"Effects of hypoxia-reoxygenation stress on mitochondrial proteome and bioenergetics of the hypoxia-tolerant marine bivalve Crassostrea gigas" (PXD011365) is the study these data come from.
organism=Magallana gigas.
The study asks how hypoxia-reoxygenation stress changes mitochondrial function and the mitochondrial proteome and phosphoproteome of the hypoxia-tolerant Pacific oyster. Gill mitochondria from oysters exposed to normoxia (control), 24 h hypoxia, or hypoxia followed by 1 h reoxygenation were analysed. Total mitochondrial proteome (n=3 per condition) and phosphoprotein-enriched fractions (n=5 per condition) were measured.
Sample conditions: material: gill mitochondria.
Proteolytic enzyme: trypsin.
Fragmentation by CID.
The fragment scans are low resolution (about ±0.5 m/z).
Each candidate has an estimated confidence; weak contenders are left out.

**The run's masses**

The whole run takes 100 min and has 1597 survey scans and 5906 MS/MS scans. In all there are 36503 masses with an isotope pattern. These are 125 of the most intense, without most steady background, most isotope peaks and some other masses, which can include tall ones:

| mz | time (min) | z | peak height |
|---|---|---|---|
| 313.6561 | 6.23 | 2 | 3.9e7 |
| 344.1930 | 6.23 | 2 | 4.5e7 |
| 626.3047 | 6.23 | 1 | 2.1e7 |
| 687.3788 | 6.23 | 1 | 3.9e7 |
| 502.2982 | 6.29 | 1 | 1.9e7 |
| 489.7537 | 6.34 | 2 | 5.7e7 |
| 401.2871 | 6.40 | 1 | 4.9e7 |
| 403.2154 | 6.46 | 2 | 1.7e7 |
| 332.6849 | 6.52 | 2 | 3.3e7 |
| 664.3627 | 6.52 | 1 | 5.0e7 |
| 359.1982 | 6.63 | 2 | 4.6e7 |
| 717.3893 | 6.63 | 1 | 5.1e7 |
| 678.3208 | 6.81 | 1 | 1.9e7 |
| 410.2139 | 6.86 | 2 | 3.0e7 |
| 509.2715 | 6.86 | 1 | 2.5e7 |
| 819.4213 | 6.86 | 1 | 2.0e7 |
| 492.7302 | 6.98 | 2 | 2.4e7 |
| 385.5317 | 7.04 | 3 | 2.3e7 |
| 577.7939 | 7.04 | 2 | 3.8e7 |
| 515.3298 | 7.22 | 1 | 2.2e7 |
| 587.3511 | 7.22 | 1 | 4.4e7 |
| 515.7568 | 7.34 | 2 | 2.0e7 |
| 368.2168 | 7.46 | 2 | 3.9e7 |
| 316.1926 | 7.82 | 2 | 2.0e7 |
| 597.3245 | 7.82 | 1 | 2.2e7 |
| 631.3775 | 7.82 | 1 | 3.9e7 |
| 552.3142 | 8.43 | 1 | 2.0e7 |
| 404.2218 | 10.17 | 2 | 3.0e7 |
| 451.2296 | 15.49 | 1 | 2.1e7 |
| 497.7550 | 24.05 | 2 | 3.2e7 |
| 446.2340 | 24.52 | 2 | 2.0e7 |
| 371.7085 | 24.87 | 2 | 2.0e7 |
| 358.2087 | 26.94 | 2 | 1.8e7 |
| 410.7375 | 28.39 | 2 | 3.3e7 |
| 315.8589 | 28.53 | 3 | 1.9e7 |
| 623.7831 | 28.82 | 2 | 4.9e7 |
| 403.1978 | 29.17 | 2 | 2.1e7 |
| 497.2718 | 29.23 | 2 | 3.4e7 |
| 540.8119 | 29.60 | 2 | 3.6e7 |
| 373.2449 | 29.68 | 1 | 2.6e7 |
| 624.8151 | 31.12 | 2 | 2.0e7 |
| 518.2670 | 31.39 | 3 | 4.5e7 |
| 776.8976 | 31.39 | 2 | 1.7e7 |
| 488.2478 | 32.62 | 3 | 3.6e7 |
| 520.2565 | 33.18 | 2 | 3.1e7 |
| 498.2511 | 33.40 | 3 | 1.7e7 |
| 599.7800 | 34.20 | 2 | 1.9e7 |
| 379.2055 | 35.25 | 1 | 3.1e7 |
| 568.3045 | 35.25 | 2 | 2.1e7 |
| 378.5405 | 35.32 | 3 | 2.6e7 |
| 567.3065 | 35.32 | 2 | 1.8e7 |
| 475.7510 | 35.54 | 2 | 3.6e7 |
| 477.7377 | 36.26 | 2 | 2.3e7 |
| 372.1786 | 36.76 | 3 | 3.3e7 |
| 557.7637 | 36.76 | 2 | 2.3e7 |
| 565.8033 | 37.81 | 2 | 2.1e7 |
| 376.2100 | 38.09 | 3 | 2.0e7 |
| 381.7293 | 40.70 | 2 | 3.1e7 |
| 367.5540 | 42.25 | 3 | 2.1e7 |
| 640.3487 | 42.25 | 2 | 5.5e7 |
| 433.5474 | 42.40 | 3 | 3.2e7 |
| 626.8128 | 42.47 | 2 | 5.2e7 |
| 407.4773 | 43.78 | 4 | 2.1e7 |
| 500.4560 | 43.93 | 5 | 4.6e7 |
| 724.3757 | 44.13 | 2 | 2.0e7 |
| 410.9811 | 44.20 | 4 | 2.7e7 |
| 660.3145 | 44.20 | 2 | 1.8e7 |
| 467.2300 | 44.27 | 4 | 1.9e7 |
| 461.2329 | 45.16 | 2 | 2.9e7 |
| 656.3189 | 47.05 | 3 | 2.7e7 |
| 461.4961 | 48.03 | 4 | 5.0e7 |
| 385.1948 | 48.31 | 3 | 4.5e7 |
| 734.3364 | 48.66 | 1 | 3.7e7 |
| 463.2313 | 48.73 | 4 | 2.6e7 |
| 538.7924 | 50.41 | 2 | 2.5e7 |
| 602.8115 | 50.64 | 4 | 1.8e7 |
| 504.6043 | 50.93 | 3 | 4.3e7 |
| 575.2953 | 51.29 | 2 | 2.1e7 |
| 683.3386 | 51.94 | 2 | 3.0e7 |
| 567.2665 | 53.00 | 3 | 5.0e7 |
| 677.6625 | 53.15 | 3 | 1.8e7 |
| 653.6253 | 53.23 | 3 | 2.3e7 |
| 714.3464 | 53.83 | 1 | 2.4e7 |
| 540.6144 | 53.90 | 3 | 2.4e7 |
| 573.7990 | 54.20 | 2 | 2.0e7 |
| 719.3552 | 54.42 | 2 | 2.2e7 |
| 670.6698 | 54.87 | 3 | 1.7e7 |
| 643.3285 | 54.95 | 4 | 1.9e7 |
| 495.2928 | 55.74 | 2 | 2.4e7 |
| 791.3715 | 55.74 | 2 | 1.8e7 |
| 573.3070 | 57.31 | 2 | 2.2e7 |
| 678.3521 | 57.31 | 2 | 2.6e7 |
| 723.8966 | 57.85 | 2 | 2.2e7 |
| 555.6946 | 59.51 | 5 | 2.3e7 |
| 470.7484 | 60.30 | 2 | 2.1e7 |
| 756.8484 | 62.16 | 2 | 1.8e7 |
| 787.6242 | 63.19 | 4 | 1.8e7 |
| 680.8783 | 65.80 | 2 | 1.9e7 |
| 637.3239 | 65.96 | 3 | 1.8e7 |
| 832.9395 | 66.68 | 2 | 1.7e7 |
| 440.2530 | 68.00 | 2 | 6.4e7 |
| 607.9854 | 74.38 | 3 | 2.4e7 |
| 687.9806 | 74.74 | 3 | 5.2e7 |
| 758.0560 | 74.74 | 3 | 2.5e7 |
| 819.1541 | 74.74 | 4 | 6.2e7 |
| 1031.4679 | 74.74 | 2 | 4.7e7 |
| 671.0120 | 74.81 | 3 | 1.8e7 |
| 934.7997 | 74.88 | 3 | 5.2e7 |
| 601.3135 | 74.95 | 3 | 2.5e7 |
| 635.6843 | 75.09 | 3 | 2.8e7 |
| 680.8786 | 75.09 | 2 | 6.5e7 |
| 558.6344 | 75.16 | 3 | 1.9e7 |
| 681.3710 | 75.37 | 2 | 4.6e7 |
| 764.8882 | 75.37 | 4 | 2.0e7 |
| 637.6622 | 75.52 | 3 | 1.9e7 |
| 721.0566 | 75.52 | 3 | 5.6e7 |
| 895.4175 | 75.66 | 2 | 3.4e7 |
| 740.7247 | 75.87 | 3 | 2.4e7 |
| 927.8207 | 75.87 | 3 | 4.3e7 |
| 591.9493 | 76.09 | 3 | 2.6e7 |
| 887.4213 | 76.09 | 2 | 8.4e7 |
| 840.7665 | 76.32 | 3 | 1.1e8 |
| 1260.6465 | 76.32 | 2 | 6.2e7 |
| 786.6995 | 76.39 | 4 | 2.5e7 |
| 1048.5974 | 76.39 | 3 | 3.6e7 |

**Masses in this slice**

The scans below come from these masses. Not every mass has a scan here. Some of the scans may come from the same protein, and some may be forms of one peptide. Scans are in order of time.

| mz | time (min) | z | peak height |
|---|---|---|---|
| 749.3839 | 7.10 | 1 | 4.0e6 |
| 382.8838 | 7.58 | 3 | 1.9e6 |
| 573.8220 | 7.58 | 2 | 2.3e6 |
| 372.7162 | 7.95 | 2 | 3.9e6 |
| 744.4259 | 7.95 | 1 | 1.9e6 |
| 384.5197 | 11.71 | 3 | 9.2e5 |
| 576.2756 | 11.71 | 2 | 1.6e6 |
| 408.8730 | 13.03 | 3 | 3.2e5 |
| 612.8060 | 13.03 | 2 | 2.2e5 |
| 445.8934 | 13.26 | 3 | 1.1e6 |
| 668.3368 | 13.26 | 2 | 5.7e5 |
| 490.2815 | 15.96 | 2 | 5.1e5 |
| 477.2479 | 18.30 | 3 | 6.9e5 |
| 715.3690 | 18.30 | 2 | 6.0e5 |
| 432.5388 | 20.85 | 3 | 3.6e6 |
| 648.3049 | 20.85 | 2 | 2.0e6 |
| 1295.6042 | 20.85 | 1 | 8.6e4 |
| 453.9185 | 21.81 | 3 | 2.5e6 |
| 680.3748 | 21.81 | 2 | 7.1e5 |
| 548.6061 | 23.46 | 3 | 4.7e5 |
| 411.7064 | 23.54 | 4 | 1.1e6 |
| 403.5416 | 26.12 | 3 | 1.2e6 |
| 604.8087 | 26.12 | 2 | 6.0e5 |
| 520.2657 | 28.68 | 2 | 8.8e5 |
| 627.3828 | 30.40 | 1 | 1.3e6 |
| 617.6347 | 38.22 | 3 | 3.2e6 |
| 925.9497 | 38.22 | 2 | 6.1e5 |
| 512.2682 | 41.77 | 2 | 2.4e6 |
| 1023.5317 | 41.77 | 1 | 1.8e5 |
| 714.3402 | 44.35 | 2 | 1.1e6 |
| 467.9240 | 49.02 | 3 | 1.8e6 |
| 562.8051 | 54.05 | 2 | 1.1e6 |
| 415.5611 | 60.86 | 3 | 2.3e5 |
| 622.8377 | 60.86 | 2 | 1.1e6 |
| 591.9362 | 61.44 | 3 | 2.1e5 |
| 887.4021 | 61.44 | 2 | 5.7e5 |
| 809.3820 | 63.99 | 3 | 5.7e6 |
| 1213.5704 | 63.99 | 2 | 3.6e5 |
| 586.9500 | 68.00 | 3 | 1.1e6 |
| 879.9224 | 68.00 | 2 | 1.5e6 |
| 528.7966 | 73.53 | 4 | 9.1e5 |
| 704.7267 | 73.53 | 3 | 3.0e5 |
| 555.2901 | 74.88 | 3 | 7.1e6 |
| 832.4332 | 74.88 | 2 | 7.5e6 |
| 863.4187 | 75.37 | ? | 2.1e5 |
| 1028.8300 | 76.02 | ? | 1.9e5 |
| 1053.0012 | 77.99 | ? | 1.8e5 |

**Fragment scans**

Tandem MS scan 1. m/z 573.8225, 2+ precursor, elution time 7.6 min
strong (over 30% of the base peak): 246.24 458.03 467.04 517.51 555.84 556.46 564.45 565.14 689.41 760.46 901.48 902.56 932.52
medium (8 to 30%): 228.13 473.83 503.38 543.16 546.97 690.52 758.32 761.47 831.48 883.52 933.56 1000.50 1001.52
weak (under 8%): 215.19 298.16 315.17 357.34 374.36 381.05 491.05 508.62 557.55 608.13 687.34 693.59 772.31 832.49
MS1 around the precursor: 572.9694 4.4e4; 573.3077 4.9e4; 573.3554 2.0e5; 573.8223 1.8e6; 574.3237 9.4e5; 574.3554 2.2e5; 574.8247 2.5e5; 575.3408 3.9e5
Call: ITTAAGEKEVK (prob. 99%)
Source protein: Uncharacterized protein (A0A8W8K3S2, Magallana gigas)
Marked peaks:
mz,ion
215.19,b2
228.13,y2-H2O
246.24,y2
298.16,b3-H2O
357.34,y3-H2O
467.04,y9++
503.38,y4
517.51,y10++
565.14,parent-H2O++
689.41,y6
690.52,y6 M+1
760.46,y7
761.47,y7 M+1
772.31,b8
831.48,y8
832.49,y8 M+1
883.52,b9-H2O
901.48,b9
902.56,b9 M+1
932.52,y9
933.56,y9 M+1
1000.50,b10
1001.52,b10 M+1

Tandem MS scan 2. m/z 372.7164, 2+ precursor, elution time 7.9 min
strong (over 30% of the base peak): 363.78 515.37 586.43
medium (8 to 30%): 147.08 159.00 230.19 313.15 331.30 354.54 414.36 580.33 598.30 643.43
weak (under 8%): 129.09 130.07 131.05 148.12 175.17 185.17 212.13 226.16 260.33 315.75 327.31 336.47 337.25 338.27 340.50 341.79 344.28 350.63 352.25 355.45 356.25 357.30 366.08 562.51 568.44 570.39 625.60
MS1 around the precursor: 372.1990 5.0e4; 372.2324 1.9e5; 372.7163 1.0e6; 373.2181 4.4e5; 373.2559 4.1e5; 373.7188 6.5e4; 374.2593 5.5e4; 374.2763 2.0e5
Call: TGATGPIK (prob. 99%)
Source protein: Glyoxalase domain-containing protein 5 (A0A8W8NB28, Magallana gigas)
Marked peaks:
mz,ion
129.09,y1-H2O
130.07,y1-NH3
131.05,a2
147.08,y1
159.00,b2
230.19,b3
260.33,y2
313.15,b4-H2O or y7-H2O++
331.30,b4
357.30,y3
363.78,parent-H2O++
414.36,y4
515.37,y5
568.44,y6-H2O
580.33,b7-H2O
586.43,y6
598.30,b7
643.43,y7

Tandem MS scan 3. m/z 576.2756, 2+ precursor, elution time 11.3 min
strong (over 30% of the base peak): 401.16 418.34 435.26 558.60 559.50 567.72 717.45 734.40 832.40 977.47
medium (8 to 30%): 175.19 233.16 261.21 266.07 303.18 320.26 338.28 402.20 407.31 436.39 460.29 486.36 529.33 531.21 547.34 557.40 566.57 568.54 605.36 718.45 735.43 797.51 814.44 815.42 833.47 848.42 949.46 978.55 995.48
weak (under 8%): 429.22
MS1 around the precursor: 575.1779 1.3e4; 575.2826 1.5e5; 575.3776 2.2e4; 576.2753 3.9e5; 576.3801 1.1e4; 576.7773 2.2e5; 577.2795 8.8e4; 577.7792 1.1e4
Call: YRDGIENER (prob. 99%)
Source protein: Short-chain collagen C4 (A0A8W8IHG7, Magallana gigas)
Marked peaks:
mz,ion
175.19,y1
303.18,b2-NH3
320.26,b2
407.31,a3
418.34,y3
435.26,b3
436.39,b3 M+1
529.33,y4-H2O
547.34,y4
567.72,parent-H2O++
605.36,b5
717.45,y6
718.45,y6 M+1
734.40,b6
735.43,b6 M+1
814.44,y7-H2O
832.40,y7
833.47,y7 M+1
848.42,b7
949.46,a8
977.47,b8
978.55,b8 M+1

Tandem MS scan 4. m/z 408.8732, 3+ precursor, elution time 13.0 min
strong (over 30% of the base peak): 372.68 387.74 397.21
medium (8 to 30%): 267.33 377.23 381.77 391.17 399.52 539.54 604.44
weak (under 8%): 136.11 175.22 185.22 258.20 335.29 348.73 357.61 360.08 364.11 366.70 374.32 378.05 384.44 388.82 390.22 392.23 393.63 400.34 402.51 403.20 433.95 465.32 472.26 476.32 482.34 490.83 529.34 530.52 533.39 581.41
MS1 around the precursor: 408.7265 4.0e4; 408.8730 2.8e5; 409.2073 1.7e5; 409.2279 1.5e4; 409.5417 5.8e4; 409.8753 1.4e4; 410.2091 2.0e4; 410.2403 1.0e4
Call: M[Oxidation]PNIGYGSNKK (prob. 99%)
Source protein: Sacsin (CGI_10017292, K1Q227, Magallana gigas)
Marked peaks:
mz,ion
136.11,imm(Y)
267.33,y5++
348.73,y6++
377.23,y7++
433.95,y8++
472.26,b4
476.32,y4
490.83,y9++
529.34,b5
533.39,y5
539.54,y10++

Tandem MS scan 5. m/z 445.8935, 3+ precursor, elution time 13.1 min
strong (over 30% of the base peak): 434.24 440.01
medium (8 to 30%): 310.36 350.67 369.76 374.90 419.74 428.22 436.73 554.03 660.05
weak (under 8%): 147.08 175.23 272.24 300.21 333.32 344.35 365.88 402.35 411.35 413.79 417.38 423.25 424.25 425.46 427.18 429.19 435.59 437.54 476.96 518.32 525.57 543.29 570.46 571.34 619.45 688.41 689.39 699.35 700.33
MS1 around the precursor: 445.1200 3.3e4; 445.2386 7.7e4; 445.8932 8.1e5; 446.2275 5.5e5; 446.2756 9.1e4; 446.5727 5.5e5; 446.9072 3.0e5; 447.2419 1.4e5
Call: QTGPGFETTNKR (prob. 99%)
Source protein: Uncharacterized protein (A0A8W8K3S2, Magallana gigas)
Marked peaks:
mz,ion
175.23,y1
310.36,y5++
369.76,y10+++
374.90,y6++
417.38,y3
423.25,b5-H2O
440.01,parent-H2O+++
476.96,y8++
518.32,y4
554.03,y10++
619.45,y5
699.35,b7-H2O

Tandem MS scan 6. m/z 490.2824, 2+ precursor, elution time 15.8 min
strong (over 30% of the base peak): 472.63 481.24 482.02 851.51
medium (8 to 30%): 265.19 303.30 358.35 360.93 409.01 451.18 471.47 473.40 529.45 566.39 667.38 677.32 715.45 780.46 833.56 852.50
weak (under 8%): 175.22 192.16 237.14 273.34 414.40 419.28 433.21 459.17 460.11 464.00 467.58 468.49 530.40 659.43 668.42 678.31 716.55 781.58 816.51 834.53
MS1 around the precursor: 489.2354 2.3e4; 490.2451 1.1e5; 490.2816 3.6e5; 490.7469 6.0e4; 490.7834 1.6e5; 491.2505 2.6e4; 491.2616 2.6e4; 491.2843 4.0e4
Call: KALTFGSQK (prob. 99%)
Source protein: Glyoxalase domain-containing protein 5 (A0A8W8NB28, Magallana gigas)
Marked peaks:
mz,ion
414.40,b4
419.28,y4
481.24,parent-H2O++
566.39,y5
667.38,y6
668.42,y6 M+1
780.46,y7
781.58,y7 M+1
816.51,b8-NH3
833.56,b8
851.51,y8
852.50,y8 M+1

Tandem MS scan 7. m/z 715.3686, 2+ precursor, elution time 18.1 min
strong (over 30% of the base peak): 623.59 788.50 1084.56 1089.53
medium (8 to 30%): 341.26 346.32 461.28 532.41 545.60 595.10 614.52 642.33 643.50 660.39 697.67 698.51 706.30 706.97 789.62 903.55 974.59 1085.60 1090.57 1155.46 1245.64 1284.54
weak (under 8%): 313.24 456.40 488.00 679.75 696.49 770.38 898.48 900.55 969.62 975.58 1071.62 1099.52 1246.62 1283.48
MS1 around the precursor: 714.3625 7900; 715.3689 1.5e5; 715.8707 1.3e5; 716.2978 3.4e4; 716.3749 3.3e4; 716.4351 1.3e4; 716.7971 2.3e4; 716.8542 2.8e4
Call: AIGVDADKQADAQK (prob. 99%)
Source protein: Uncharacterized protein (A0A8W8K3S2, Magallana gigas)
Marked peaks:
mz,ion
313.24,a4
341.26,b4
346.32,y3
456.40,b5
461.28,y4
488.00,y9++
532.41,y5
545.60,y10++
595.10,y11++
614.52,y12-H2O++
623.59,y12++
642.33,b7
643.50,b7 M+1
660.39,y6
679.75,y13++
706.30,parent-H2O++
788.50,y7
789.62,y7 M+1
898.48,b9
903.55,y8
969.62,b10
974.59,y9
975.58,y9 M+1
1071.62,y10-H2O
1084.56,b11
1085.60,b11 M+1
1089.53,y10
1090.57,y10 M+1
1155.46,b12
1245.64,y12
1246.62,y12 M+1

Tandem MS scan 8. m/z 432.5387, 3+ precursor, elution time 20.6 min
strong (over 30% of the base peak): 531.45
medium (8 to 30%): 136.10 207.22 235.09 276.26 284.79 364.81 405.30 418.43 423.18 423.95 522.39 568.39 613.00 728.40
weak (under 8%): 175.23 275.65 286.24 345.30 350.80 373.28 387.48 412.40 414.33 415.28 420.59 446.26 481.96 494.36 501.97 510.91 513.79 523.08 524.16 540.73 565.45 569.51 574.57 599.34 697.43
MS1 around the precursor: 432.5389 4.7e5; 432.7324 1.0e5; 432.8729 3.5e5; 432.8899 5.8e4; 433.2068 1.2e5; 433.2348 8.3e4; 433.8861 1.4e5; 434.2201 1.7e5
Call: AYVHGAEYETR (prob. 99%)
Source protein: Short-chain collagen C4 (A0A8W8IHG7, Magallana gigas)
Marked peaks:
mz,ion
136.10,imm(Y)
175.23,y1
207.22,a2
235.09,b2
276.26,y2
284.79,y4++
364.81,b7++
405.30,y3
446.26,b8++
481.96,y8++
510.91,b9++
522.39,y9-H2O++
531.45,y9++
568.39,y4
569.51,y4 M+1
599.34,b6
613.00,y10++
697.43,y5
728.40,b7

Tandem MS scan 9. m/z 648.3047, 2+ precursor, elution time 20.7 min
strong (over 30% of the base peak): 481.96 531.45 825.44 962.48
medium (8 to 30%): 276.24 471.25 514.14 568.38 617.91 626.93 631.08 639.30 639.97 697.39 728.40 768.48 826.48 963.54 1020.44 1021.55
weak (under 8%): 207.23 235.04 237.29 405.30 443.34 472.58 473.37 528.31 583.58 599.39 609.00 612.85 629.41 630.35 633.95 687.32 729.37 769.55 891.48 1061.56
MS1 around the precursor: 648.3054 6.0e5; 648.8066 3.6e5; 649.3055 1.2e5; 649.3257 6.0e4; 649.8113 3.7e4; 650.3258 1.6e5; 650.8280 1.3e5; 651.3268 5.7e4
Same neutral mass as scan 8, at another charge and at about the same time. Recurring here: scan 8's b7, y2, y3, y4, y5, y8++, y9++ and y10++.
Call: AYVHGAEYETR (prob. 99%)
Source protein: Short-chain collagen C4 (A0A8W8IHG7, Magallana gigas)
Marked peaks:
mz,ion
207.23,a2
235.04,b2
276.24,y2
405.30,y3
443.34,a4
471.25,b4
481.96,y8++
528.31,b5
531.45,y9++
568.38,y4
599.39,b6
612.85,y10++
639.30,parent-H2O++
697.39,y5
728.40,b7
729.37,b7 M+1
768.48,y6
769.55,y6 M+1
825.44,y7
826.48,y7 M+1
891.48,b8
962.48,y8
963.54,y8 M+1
1020.44,b9
1021.55,b9 M+1
1061.56,y9

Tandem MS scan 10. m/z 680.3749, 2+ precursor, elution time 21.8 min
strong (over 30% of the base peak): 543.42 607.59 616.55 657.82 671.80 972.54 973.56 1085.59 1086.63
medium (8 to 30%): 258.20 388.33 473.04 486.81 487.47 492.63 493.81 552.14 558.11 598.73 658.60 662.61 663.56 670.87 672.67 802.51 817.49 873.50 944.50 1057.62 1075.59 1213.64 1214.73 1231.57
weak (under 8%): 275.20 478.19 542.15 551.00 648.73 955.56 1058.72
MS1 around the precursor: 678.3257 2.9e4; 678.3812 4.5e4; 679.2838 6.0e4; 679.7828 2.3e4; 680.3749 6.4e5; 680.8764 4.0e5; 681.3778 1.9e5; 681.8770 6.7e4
Call: KREEMQAVLQK (prob. 99%)
Source protein: Large ribosomal subunit protein eL36 (A0A8W8I5V2, Magallana gigas)
Marked peaks:
mz,ion
258.20,y2-NH3
275.20,y2
388.33,y3
486.81,b8++
487.47,y4
543.42,b4
607.59,b10++ or y10-H2O++
616.55,y10++
671.80,parent-H2O++
802.51,b6
817.49,y7
873.50,b7
944.50,a8
955.56,b8-NH3
972.54,b8
973.56,b8 M+1
1057.62,y9-H2O or a9
1075.59,y9
1085.59,b9
1086.63,b9 M+1
1213.64,b10
1214.73,b10 M+1
1231.57,y10

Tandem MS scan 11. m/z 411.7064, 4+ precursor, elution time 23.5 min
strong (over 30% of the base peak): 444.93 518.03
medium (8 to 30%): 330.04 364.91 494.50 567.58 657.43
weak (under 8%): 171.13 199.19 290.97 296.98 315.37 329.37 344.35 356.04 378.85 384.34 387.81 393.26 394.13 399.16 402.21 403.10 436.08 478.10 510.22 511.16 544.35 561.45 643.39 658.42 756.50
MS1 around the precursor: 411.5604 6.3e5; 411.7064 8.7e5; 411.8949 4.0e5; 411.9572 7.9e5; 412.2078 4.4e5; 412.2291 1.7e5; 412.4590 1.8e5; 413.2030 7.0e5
Call: LVHSGYVGGSHFNNR (prob. 99%)
Source protein: Short-chain collagen C4 (A0A8W8IHG7, Magallana gigas)
Marked peaks:
mz,ion
296.98,y8+++
329.37,b6++
330.04,y9+++
403.10,y3
444.93,y8++
478.10,y13+++
494.50,y9++ or b5
511.16,y14+++
657.43,b6
658.42,b6 M+1

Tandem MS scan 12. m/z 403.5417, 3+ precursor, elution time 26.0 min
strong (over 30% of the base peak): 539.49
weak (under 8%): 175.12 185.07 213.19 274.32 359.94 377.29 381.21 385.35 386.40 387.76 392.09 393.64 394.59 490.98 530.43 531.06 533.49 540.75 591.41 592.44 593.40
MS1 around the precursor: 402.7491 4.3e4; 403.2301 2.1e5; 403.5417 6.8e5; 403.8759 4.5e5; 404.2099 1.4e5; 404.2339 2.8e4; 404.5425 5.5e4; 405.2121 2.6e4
Call: MPNIGYGSNKK (prob. 90%)
Source protein: Sacsin (CGI_10017292, K1Q227, Magallana gigas)
Marked peaks:
mz,ion
359.94,y10+++
490.98,y9++
530.43,y10-H2O++
539.49,y10++

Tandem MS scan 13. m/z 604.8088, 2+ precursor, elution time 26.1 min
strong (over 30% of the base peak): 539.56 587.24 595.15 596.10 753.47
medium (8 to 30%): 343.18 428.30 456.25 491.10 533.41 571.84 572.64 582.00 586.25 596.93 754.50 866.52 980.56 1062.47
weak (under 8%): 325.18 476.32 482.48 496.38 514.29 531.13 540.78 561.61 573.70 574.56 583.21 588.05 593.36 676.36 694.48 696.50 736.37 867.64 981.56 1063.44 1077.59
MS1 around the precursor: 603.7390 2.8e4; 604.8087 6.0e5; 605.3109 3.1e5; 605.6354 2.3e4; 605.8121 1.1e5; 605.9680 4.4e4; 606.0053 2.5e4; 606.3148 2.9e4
Against scan 4, the neutral mass is about 15.99 Da lighter. Recurring here: that scan's y4, y5, y9++ and y10++. Shifted by that mass: scan 4's b4 to 456.25.
Call: MPNIGYGSNKK (prob. 99%)
Source protein: Sacsin (CGI_10017292, K1Q227, Magallana gigas)
Marked peaks:
mz,ion
325.18,b3-H2O
343.18,b3
428.30,a4
456.25,b4
476.32,y4
491.10,y9++
496.38,b5-NH3
533.41,y5
539.56,y10++
596.10,parent-H2O++
676.36,b6
696.50,y6
736.37,y7-NH3
753.47,y7
754.50,y7 M+1
866.52,y8
867.64,y8 M+1
980.56,y9
981.56,y9 M+1
1062.47,b10
1063.44,b10 M+1
1077.59,y10

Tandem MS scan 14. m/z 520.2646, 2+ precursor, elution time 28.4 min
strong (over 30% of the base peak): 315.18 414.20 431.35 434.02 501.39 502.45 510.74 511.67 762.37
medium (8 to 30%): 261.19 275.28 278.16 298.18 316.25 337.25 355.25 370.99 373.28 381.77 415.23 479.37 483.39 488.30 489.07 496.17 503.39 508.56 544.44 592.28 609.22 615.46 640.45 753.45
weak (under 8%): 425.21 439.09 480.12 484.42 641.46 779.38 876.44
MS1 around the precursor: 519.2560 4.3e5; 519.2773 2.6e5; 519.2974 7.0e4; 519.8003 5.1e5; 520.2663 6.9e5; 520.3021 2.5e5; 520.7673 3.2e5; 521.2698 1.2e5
Call: YNM[Oxidation]AIGLNK (prob. 98%)
Source protein: Large ribosomal subunit protein eL36 (A0A8W8I5V2, Magallana gigas)
Marked peaks:
mz,ion
261.19,y2
278.16,b2
381.77,y7++
425.21,b3
431.35,y4
439.09,y8++
496.17,b4
511.67,parent-H2O++
544.44,y5
592.28,b5-NH3
609.22,b5
615.46,y6
762.37,y7
779.38,b7

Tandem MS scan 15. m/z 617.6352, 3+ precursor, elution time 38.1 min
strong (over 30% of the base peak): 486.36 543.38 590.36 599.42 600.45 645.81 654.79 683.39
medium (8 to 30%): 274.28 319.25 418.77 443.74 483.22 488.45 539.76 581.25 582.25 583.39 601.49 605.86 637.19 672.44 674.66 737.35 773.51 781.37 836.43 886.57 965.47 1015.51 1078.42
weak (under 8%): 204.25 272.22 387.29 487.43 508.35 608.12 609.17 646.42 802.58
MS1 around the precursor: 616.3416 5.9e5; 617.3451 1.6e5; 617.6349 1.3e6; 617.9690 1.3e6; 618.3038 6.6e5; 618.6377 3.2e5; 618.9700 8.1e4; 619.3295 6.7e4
Call: HLEENNVEITEGPVDR (prob. 99%)
Source protein: Glyoxalase domain-containing protein 5 (A0A8W8NB28, Magallana gigas)
Marked peaks:
mz,ion
387.29,y7++
418.77,b7++
443.74,y8++
483.22,b8++
486.36,y4
487.43,y4 M+1
508.35,y9++
539.76,b9++
543.38,y5
581.25,b10-H2O++
590.36,b10++
605.86,y11-H2O++
645.81,b11-H2O++
654.79,b11++
672.44,y6
683.39,b12++
737.35,b6
773.51,y7
781.37,b14++
836.43,b7
886.57,y8
965.47,b8
1015.51,y9
1078.42,b9

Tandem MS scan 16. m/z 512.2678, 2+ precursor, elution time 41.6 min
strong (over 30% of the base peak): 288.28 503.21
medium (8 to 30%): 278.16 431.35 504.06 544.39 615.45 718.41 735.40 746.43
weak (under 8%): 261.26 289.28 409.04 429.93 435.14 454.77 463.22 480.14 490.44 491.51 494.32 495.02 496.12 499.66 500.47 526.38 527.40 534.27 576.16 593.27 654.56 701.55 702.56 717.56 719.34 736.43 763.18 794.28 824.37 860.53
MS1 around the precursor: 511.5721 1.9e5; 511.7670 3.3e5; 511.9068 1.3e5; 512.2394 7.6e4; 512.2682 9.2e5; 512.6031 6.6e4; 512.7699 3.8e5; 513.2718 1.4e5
Relative to scan 14, this peptide measures about 15.99 Da lighter. Recurring here: that scan's b2, y4, y5 and y6. Moved by the same mass: scan 14's b4 to 480.14, b5 to 593.27, y7 to 746.43.
Call: YNMAIGLNK (prob. 99%)
Source protein: Large ribosomal subunit protein eL36 (A0A8W8I5V2, Magallana gigas)
Marked peaks:
mz,ion
278.16,b2
431.35,y4
463.22,b4-NH3
480.14,b4
503.21,parent-H2O++
526.38,y5-H2O
544.39,y5
593.27,b5
615.45,y6
735.40,a7
746.43,y7

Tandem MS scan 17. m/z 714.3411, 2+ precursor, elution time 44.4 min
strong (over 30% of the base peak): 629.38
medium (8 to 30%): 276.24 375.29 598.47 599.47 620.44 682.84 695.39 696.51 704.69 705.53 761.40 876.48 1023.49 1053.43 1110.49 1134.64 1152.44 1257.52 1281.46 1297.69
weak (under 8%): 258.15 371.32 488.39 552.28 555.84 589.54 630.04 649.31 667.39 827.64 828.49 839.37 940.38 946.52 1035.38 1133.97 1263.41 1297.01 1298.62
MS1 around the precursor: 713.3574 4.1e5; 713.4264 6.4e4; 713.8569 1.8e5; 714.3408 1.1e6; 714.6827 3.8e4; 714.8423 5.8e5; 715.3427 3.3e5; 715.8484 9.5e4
Call: AVFSM[Oxidation]DGDTLVEK (prob. 99%)
Source protein: Uncharacterized protein (A0A8W8K3S2, Magallana gigas)
Marked peaks:
mz,ion
258.15,y2-H2O
276.24,y2
375.29,y3
488.39,y4
552.28,b5
555.84,y10++
589.54,y5
620.44,y11-H2O++
629.38,y11++
649.31,b6-H2O
667.39,b6
761.40,y7
839.37,b8
876.48,y8
940.38,b9
1023.49,y9
1035.38,b10-H2O
1053.43,b10
1110.49,y10
1134.64,b11-H2O
1152.44,b11
1257.52,y11
1263.41,b12-H2O
1281.46,b12

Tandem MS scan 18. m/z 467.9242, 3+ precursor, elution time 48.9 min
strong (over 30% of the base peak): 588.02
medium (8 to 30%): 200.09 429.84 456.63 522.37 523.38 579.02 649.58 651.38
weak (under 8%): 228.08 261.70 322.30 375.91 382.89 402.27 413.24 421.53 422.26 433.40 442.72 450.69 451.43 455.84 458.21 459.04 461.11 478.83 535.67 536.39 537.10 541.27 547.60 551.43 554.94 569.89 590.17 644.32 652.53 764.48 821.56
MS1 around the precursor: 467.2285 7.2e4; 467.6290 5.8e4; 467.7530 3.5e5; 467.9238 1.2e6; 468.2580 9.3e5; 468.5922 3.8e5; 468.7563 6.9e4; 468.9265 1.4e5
Call: unknown

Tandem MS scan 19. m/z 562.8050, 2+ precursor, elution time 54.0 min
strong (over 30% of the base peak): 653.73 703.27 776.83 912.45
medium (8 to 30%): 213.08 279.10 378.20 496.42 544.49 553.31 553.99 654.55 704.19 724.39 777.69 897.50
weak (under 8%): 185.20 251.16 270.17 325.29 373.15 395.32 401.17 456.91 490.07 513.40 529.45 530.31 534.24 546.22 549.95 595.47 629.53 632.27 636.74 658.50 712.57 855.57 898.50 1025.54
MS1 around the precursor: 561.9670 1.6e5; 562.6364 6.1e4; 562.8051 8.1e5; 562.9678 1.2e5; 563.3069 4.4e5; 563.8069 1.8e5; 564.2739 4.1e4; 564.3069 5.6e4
Call: VLGMEVTTFK (prob. 99%)
Source protein: Glyoxalase domain-containing protein 5 (A0A8W8NB28, Magallana gigas)
Marked peaks:
mz,ion
185.20,a2
213.08,b2
270.17,b3
373.15,a4
378.20,y3-NH3
395.32,y3
401.17,b4
456.91,y8++
496.42,y4
530.31,b5
553.99,parent-H2O++
595.47,y5
629.53,b6
712.57,b7-H2O
724.39,y6
855.57,y7
912.45,y8
1025.54,y9

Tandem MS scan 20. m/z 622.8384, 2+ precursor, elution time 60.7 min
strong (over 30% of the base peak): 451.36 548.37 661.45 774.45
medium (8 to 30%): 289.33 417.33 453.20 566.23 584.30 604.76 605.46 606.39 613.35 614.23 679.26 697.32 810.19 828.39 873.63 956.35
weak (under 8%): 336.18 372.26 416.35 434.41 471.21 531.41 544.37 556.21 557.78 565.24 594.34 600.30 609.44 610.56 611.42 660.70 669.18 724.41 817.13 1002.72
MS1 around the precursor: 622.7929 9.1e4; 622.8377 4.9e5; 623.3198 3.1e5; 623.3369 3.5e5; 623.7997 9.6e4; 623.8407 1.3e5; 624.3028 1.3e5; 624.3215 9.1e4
Call: ELEVLLMQNR (prob. 99%)
Source protein: Sacsin (CGI_10017292, K1Q227, Magallana gigas)
Marked peaks:
mz,ion
289.33,y2
372.26,b3
417.33,y3
453.20,b4-H2O
471.21,b4
531.41,y4-NH3
548.37,y4
566.23,b5-H2O
584.30,b5
661.45,y5
697.32,b6
774.45,y6
828.39,b7
873.63,y7
1002.72,y8

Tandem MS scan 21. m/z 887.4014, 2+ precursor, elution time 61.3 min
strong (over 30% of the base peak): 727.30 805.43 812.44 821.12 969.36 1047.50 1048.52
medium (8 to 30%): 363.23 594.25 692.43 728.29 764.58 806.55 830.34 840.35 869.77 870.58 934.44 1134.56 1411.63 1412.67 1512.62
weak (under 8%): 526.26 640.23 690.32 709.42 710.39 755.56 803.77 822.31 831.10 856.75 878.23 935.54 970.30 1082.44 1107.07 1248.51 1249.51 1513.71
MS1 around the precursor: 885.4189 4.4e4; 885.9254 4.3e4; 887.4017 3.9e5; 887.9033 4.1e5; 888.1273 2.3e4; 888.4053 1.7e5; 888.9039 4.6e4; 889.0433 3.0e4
Call: DPDHNLIEISNYTQD (prob. 99%)
Source protein: Glyoxalase domain-containing protein 5 (A0A8W8NB28, Magallana gigas)
Marked peaks:
mz,ion
363.23,y3
526.26,y4
640.23,y5
692.43,b6
709.42,y6-H2O
727.30,y6
728.29,y6 M+1
805.43,b7
806.55,b7 M+1
821.12,b14++ or y14-H2O++
830.34,y14++
840.35,y7
934.44,b8
935.54,b8 M+1
969.36,y8
970.30,y8 M+1
1047.50,b9
1048.52,b9 M+1
1082.44,y9
1134.56,b10
1248.51,b11
1249.51,b11 M+1
1411.63,b12
1412.67,b12 M+1
1512.62,b13
1513.71,b13 M+1

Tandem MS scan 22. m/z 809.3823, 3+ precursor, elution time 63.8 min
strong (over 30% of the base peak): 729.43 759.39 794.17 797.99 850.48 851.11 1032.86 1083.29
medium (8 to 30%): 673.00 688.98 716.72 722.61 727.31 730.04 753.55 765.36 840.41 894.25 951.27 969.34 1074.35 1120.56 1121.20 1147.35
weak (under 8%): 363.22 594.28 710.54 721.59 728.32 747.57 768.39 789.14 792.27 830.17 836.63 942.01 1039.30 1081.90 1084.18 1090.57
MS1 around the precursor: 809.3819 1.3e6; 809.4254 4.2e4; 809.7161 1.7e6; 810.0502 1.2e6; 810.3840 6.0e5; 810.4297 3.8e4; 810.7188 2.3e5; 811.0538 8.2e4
Compared with scan 21, this peptide measures about 652.34 Da heavier. The peaks in common include that scan's y3, y6, y7, y8 and y14++.
Call: SVYFRDPDHNLIEISNYTQD (prob. 99%)
Source protein: Glyoxalase domain-containing protein 5 (A0A8W8NB28, Magallana gigas)
Marked peaks:
mz,ion
363.22,y3
673.00,b11++
688.98,b17+++
722.61,b18+++
727.31,y6
728.32,y6 M+1
729.43,b12++
747.57,y18+++
765.36,b19+++
768.39,b6
794.17,b13++
830.17,y14++
840.41,y7
850.48,b14++
894.25,b15++
942.01,b16-H2O++
951.27,b16++
969.34,y8
1032.86,b17++
1039.30,y17++
1083.29,b18++
1120.56,y18++
1147.35,b19++

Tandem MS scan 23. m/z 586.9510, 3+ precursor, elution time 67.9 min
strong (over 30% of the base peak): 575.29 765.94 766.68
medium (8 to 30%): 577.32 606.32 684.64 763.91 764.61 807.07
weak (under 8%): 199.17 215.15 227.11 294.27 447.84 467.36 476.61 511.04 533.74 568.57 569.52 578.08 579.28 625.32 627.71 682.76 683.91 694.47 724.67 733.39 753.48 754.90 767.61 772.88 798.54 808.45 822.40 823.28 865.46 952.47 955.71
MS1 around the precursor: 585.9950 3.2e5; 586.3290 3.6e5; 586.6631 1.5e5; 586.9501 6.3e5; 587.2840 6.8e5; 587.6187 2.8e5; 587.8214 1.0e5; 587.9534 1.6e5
Call: LTYDISNSGNDWVFK (prob. 99%)
Source protein: Uncharacterized protein (A0A8W8K3S2, Magallana gigas)
Marked peaks:
mz,ion
215.15,b2
294.27,y2
447.84,b8++
577.32,y10++
606.32,b5
683.91,b12++
694.47,y5
733.39,b13++
763.91,y13-H2O++
764.61,y13-NH3++
772.88,y13++
807.07,b14++
808.45,y6
865.46,y7
952.47,y8

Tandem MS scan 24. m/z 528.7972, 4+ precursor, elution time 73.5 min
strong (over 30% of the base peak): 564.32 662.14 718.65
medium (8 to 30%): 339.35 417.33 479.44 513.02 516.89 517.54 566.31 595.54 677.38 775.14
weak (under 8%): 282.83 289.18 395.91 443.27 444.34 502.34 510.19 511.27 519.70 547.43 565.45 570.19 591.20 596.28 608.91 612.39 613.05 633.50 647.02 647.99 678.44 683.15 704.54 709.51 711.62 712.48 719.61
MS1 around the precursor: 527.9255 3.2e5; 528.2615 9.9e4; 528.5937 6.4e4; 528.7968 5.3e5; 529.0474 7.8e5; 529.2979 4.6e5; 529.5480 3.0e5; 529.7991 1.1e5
Call: FLIHNVKELEVLLM[Oxidation]QNR (prob. 99%)
Source protein: Sacsin (CGI_10017292, K1Q227, Magallana gigas)
Marked peaks:
mz,ion
289.18,y2
339.35,y5++
417.33,y3
479.44,b12+++
511.27,b4
564.32,y4
565.45,y4 M+1
566.31,y9++ or b14+++
662.14,b11++
677.38,y5
678.44,y5 M+1
718.65,b12++
775.14,b13++

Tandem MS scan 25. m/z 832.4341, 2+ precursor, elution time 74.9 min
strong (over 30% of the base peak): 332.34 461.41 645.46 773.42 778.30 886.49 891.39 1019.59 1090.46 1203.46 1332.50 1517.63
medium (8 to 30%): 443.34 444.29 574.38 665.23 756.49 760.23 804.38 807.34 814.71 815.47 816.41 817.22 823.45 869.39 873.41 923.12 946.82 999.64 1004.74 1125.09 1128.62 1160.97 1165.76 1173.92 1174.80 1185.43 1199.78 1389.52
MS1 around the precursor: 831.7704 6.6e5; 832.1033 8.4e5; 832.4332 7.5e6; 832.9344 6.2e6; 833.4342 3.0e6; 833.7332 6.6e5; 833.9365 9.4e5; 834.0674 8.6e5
Call: VIM[Oxidation]TLLSDNLSEGQK (prob. 90%)
Source protein: Vacuolar protein sorting-associated protein 13A (A0A8W8NVU0, Magallana gigas)
Marked peaks:
mz,ion
332.34,y3 or a3
443.34,b4-H2O or y4-H2O
461.41,y4 or b4
574.38,b5
756.49,b7-H2O
823.45,parent-H2O++
873.41,y8-NH3
1090.46,y10
1185.43,b11-H2O or y11-H2O
1203.46,y11
1332.50,b12
1389.52,b13
1517.63,b14

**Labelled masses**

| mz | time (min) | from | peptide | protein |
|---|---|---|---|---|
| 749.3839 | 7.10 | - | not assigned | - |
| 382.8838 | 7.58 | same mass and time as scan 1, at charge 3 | ITTAAGEKEVK | Uncharacterized protein (A0A8W8K3S2) |
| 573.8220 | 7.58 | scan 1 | ITTAAGEKEVK | Uncharacterized protein (A0A8W8K3S2) |
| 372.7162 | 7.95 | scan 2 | TGATGPIK | Glyoxalase domain-containing protein 5 (A0A8W8NB28) |
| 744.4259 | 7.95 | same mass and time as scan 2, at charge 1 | TGATGPIK | Glyoxalase domain-containing protein 5 (A0A8W8NB28) |
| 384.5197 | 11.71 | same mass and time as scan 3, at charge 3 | YRDGIENER | Short-chain collagen C4 (A0A8W8IHG7) |
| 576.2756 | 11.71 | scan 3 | YRDGIENER | Short-chain collagen C4 (A0A8W8IHG7) |
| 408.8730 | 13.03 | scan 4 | M[Oxidation]PNIGYGSNKK | Sacsin (K1Q227) |
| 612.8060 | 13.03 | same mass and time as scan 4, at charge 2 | M[Oxidation]PNIGYGSNKK | Sacsin (K1Q227) |
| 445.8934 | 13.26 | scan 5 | QTGPGFETTNKR | Uncharacterized protein (A0A8W8K3S2) |
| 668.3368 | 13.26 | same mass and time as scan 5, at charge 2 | QTGPGFETTNKR | Uncharacterized protein (A0A8W8K3S2) |
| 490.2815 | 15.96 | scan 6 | KALTFGSQK | Glyoxalase domain-containing protein 5 (A0A8W8NB28) |
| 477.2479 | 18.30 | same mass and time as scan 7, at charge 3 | AIGVDADKQADAQK | Uncharacterized protein (A0A8W8K3S2) |
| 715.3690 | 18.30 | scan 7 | AIGVDADKQADAQK | Uncharacterized protein (A0A8W8K3S2) |
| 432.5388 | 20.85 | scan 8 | AYVHGAEYETR | Short-chain collagen C4 (A0A8W8IHG7) |
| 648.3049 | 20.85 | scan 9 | AYVHGAEYETR | Short-chain collagen C4 (A0A8W8IHG7) |
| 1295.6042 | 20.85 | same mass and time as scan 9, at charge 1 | AYVHGAEYETR | Short-chain collagen C4 (A0A8W8IHG7) |
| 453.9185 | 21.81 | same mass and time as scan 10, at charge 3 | KREEMQAVLQK | Large ribosomal subunit protein eL36 (A0A8W8I5V2) |
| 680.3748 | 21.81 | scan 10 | KREEMQAVLQK | Large ribosomal subunit protein eL36 (A0A8W8I5V2) |
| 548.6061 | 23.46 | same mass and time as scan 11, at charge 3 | LVHSGYVGGSHFNNR | Short-chain collagen C4 (A0A8W8IHG7) |
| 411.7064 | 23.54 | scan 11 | LVHSGYVGGSHFNNR | Short-chain collagen C4 (A0A8W8IHG7) |
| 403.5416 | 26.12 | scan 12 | MPNIGYGSNKK | Sacsin (K1Q227) |
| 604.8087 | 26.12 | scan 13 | MPNIGYGSNKK | Sacsin (K1Q227) |
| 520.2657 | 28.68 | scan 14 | YNM[Oxidation]AIGLNK | Large ribosomal subunit protein eL36 (A0A8W8I5V2) |
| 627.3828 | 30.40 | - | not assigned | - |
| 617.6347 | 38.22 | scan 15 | HLEENNVEITEGPVDR | Glyoxalase domain-containing protein 5 (A0A8W8NB28) |
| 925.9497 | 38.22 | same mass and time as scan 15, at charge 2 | HLEENNVEITEGPVDR | Glyoxalase domain-containing protein 5 (A0A8W8NB28) |
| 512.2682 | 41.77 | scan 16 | YNMAIGLNK | Large ribosomal subunit protein eL36 (A0A8W8I5V2) |
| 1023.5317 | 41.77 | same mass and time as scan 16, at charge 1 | YNMAIGLNK | Large ribosomal subunit protein eL36 (A0A8W8I5V2) |
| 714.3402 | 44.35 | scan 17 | AVFSM[Oxidation]DGDTLVEK | Uncharacterized protein (A0A8W8K3S2) |
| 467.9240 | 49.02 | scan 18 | not assigned | - |
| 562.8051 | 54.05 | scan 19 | VLGMEVTTFK | Glyoxalase domain-containing protein 5 (A0A8W8NB28) |
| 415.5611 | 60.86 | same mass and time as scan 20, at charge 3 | ELEVLLMQNR | Sacsin (K1Q227) |
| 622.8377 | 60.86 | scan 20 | ELEVLLMQNR | Sacsin (K1Q227) |
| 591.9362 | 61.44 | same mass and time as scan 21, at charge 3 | DPDHNLIEISNYTQD | Glyoxalase domain-containing protein 5 (A0A8W8NB28) |
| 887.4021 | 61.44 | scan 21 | DPDHNLIEISNYTQD | Glyoxalase domain-containing protein 5 (A0A8W8NB28) |
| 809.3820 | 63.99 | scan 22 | SVYFRDPDHNLIEISNYTQD | Glyoxalase domain-containing protein 5 (A0A8W8NB28) |
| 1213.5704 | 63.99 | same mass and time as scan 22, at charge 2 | SVYFRDPDHNLIEISNYTQD | Glyoxalase domain-containing protein 5 (A0A8W8NB28) |
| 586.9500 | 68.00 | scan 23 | LTYDISNSGNDWVFK | Uncharacterized protein (A0A8W8K3S2) |
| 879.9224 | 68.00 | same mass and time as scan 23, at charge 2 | LTYDISNSGNDWVFK | Uncharacterized protein (A0A8W8K3S2) |
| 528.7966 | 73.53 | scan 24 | FLIHNVKELEVLLM[Oxidation]QNR | Sacsin (K1Q227) |
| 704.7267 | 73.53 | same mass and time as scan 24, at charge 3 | FLIHNVKELEVLLM[Oxidation]QNR | Sacsin (K1Q227) |
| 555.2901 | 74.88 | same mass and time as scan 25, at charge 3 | VIM[Oxidation]TLLSDNLSEGQK | Vacuolar protein sorting-associated protein 13A (A0A8W8NVU0) |
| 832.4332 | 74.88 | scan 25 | VIM[Oxidation]TLLSDNLSEGQK | Vacuolar protein sorting-associated protein 13A (A0A8W8NVU0) |
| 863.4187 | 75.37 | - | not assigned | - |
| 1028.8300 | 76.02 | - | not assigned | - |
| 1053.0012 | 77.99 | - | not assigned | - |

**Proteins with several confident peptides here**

- Scans 1, 5, 7, 17 and 23: 5 peptides of Uncharacterized protein (A0A8W8K3S2, Magallana gigas). These scans cover residues 98-111, 119-144 and 163-187 of its 213 residues.
- Scans 2, 6, 15, 19, 21 and 22: 6 peptides of Glyoxalase domain-containing protein 5 (A0A8W8NB28, Magallana gigas). These scans cover residues 56-65, 69-77 and 115-158 of its 158 residues.
- Scans 3, 8, 9 and 11: 3 peptides of Short-chain collagen C4 (A0A8W8IHG7, Magallana gigas). These scans cover residues 37-51 and 69-88 of its 199 residues.
- Scans 4, 12, 13, 20 and 24: 3 peptides of Sacsin (CGI_10017292, K1Q227, Magallana gigas). These scans cover residues 446-456 and 468-484 of its 526 residues.
- Scans 10, 14 and 16: 2 peptides of Large ribosomal subunit protein eL36 (A0A8W8I5V2, Magallana gigas). These scans cover residues 26-34 and 109-119 of its 128 residues.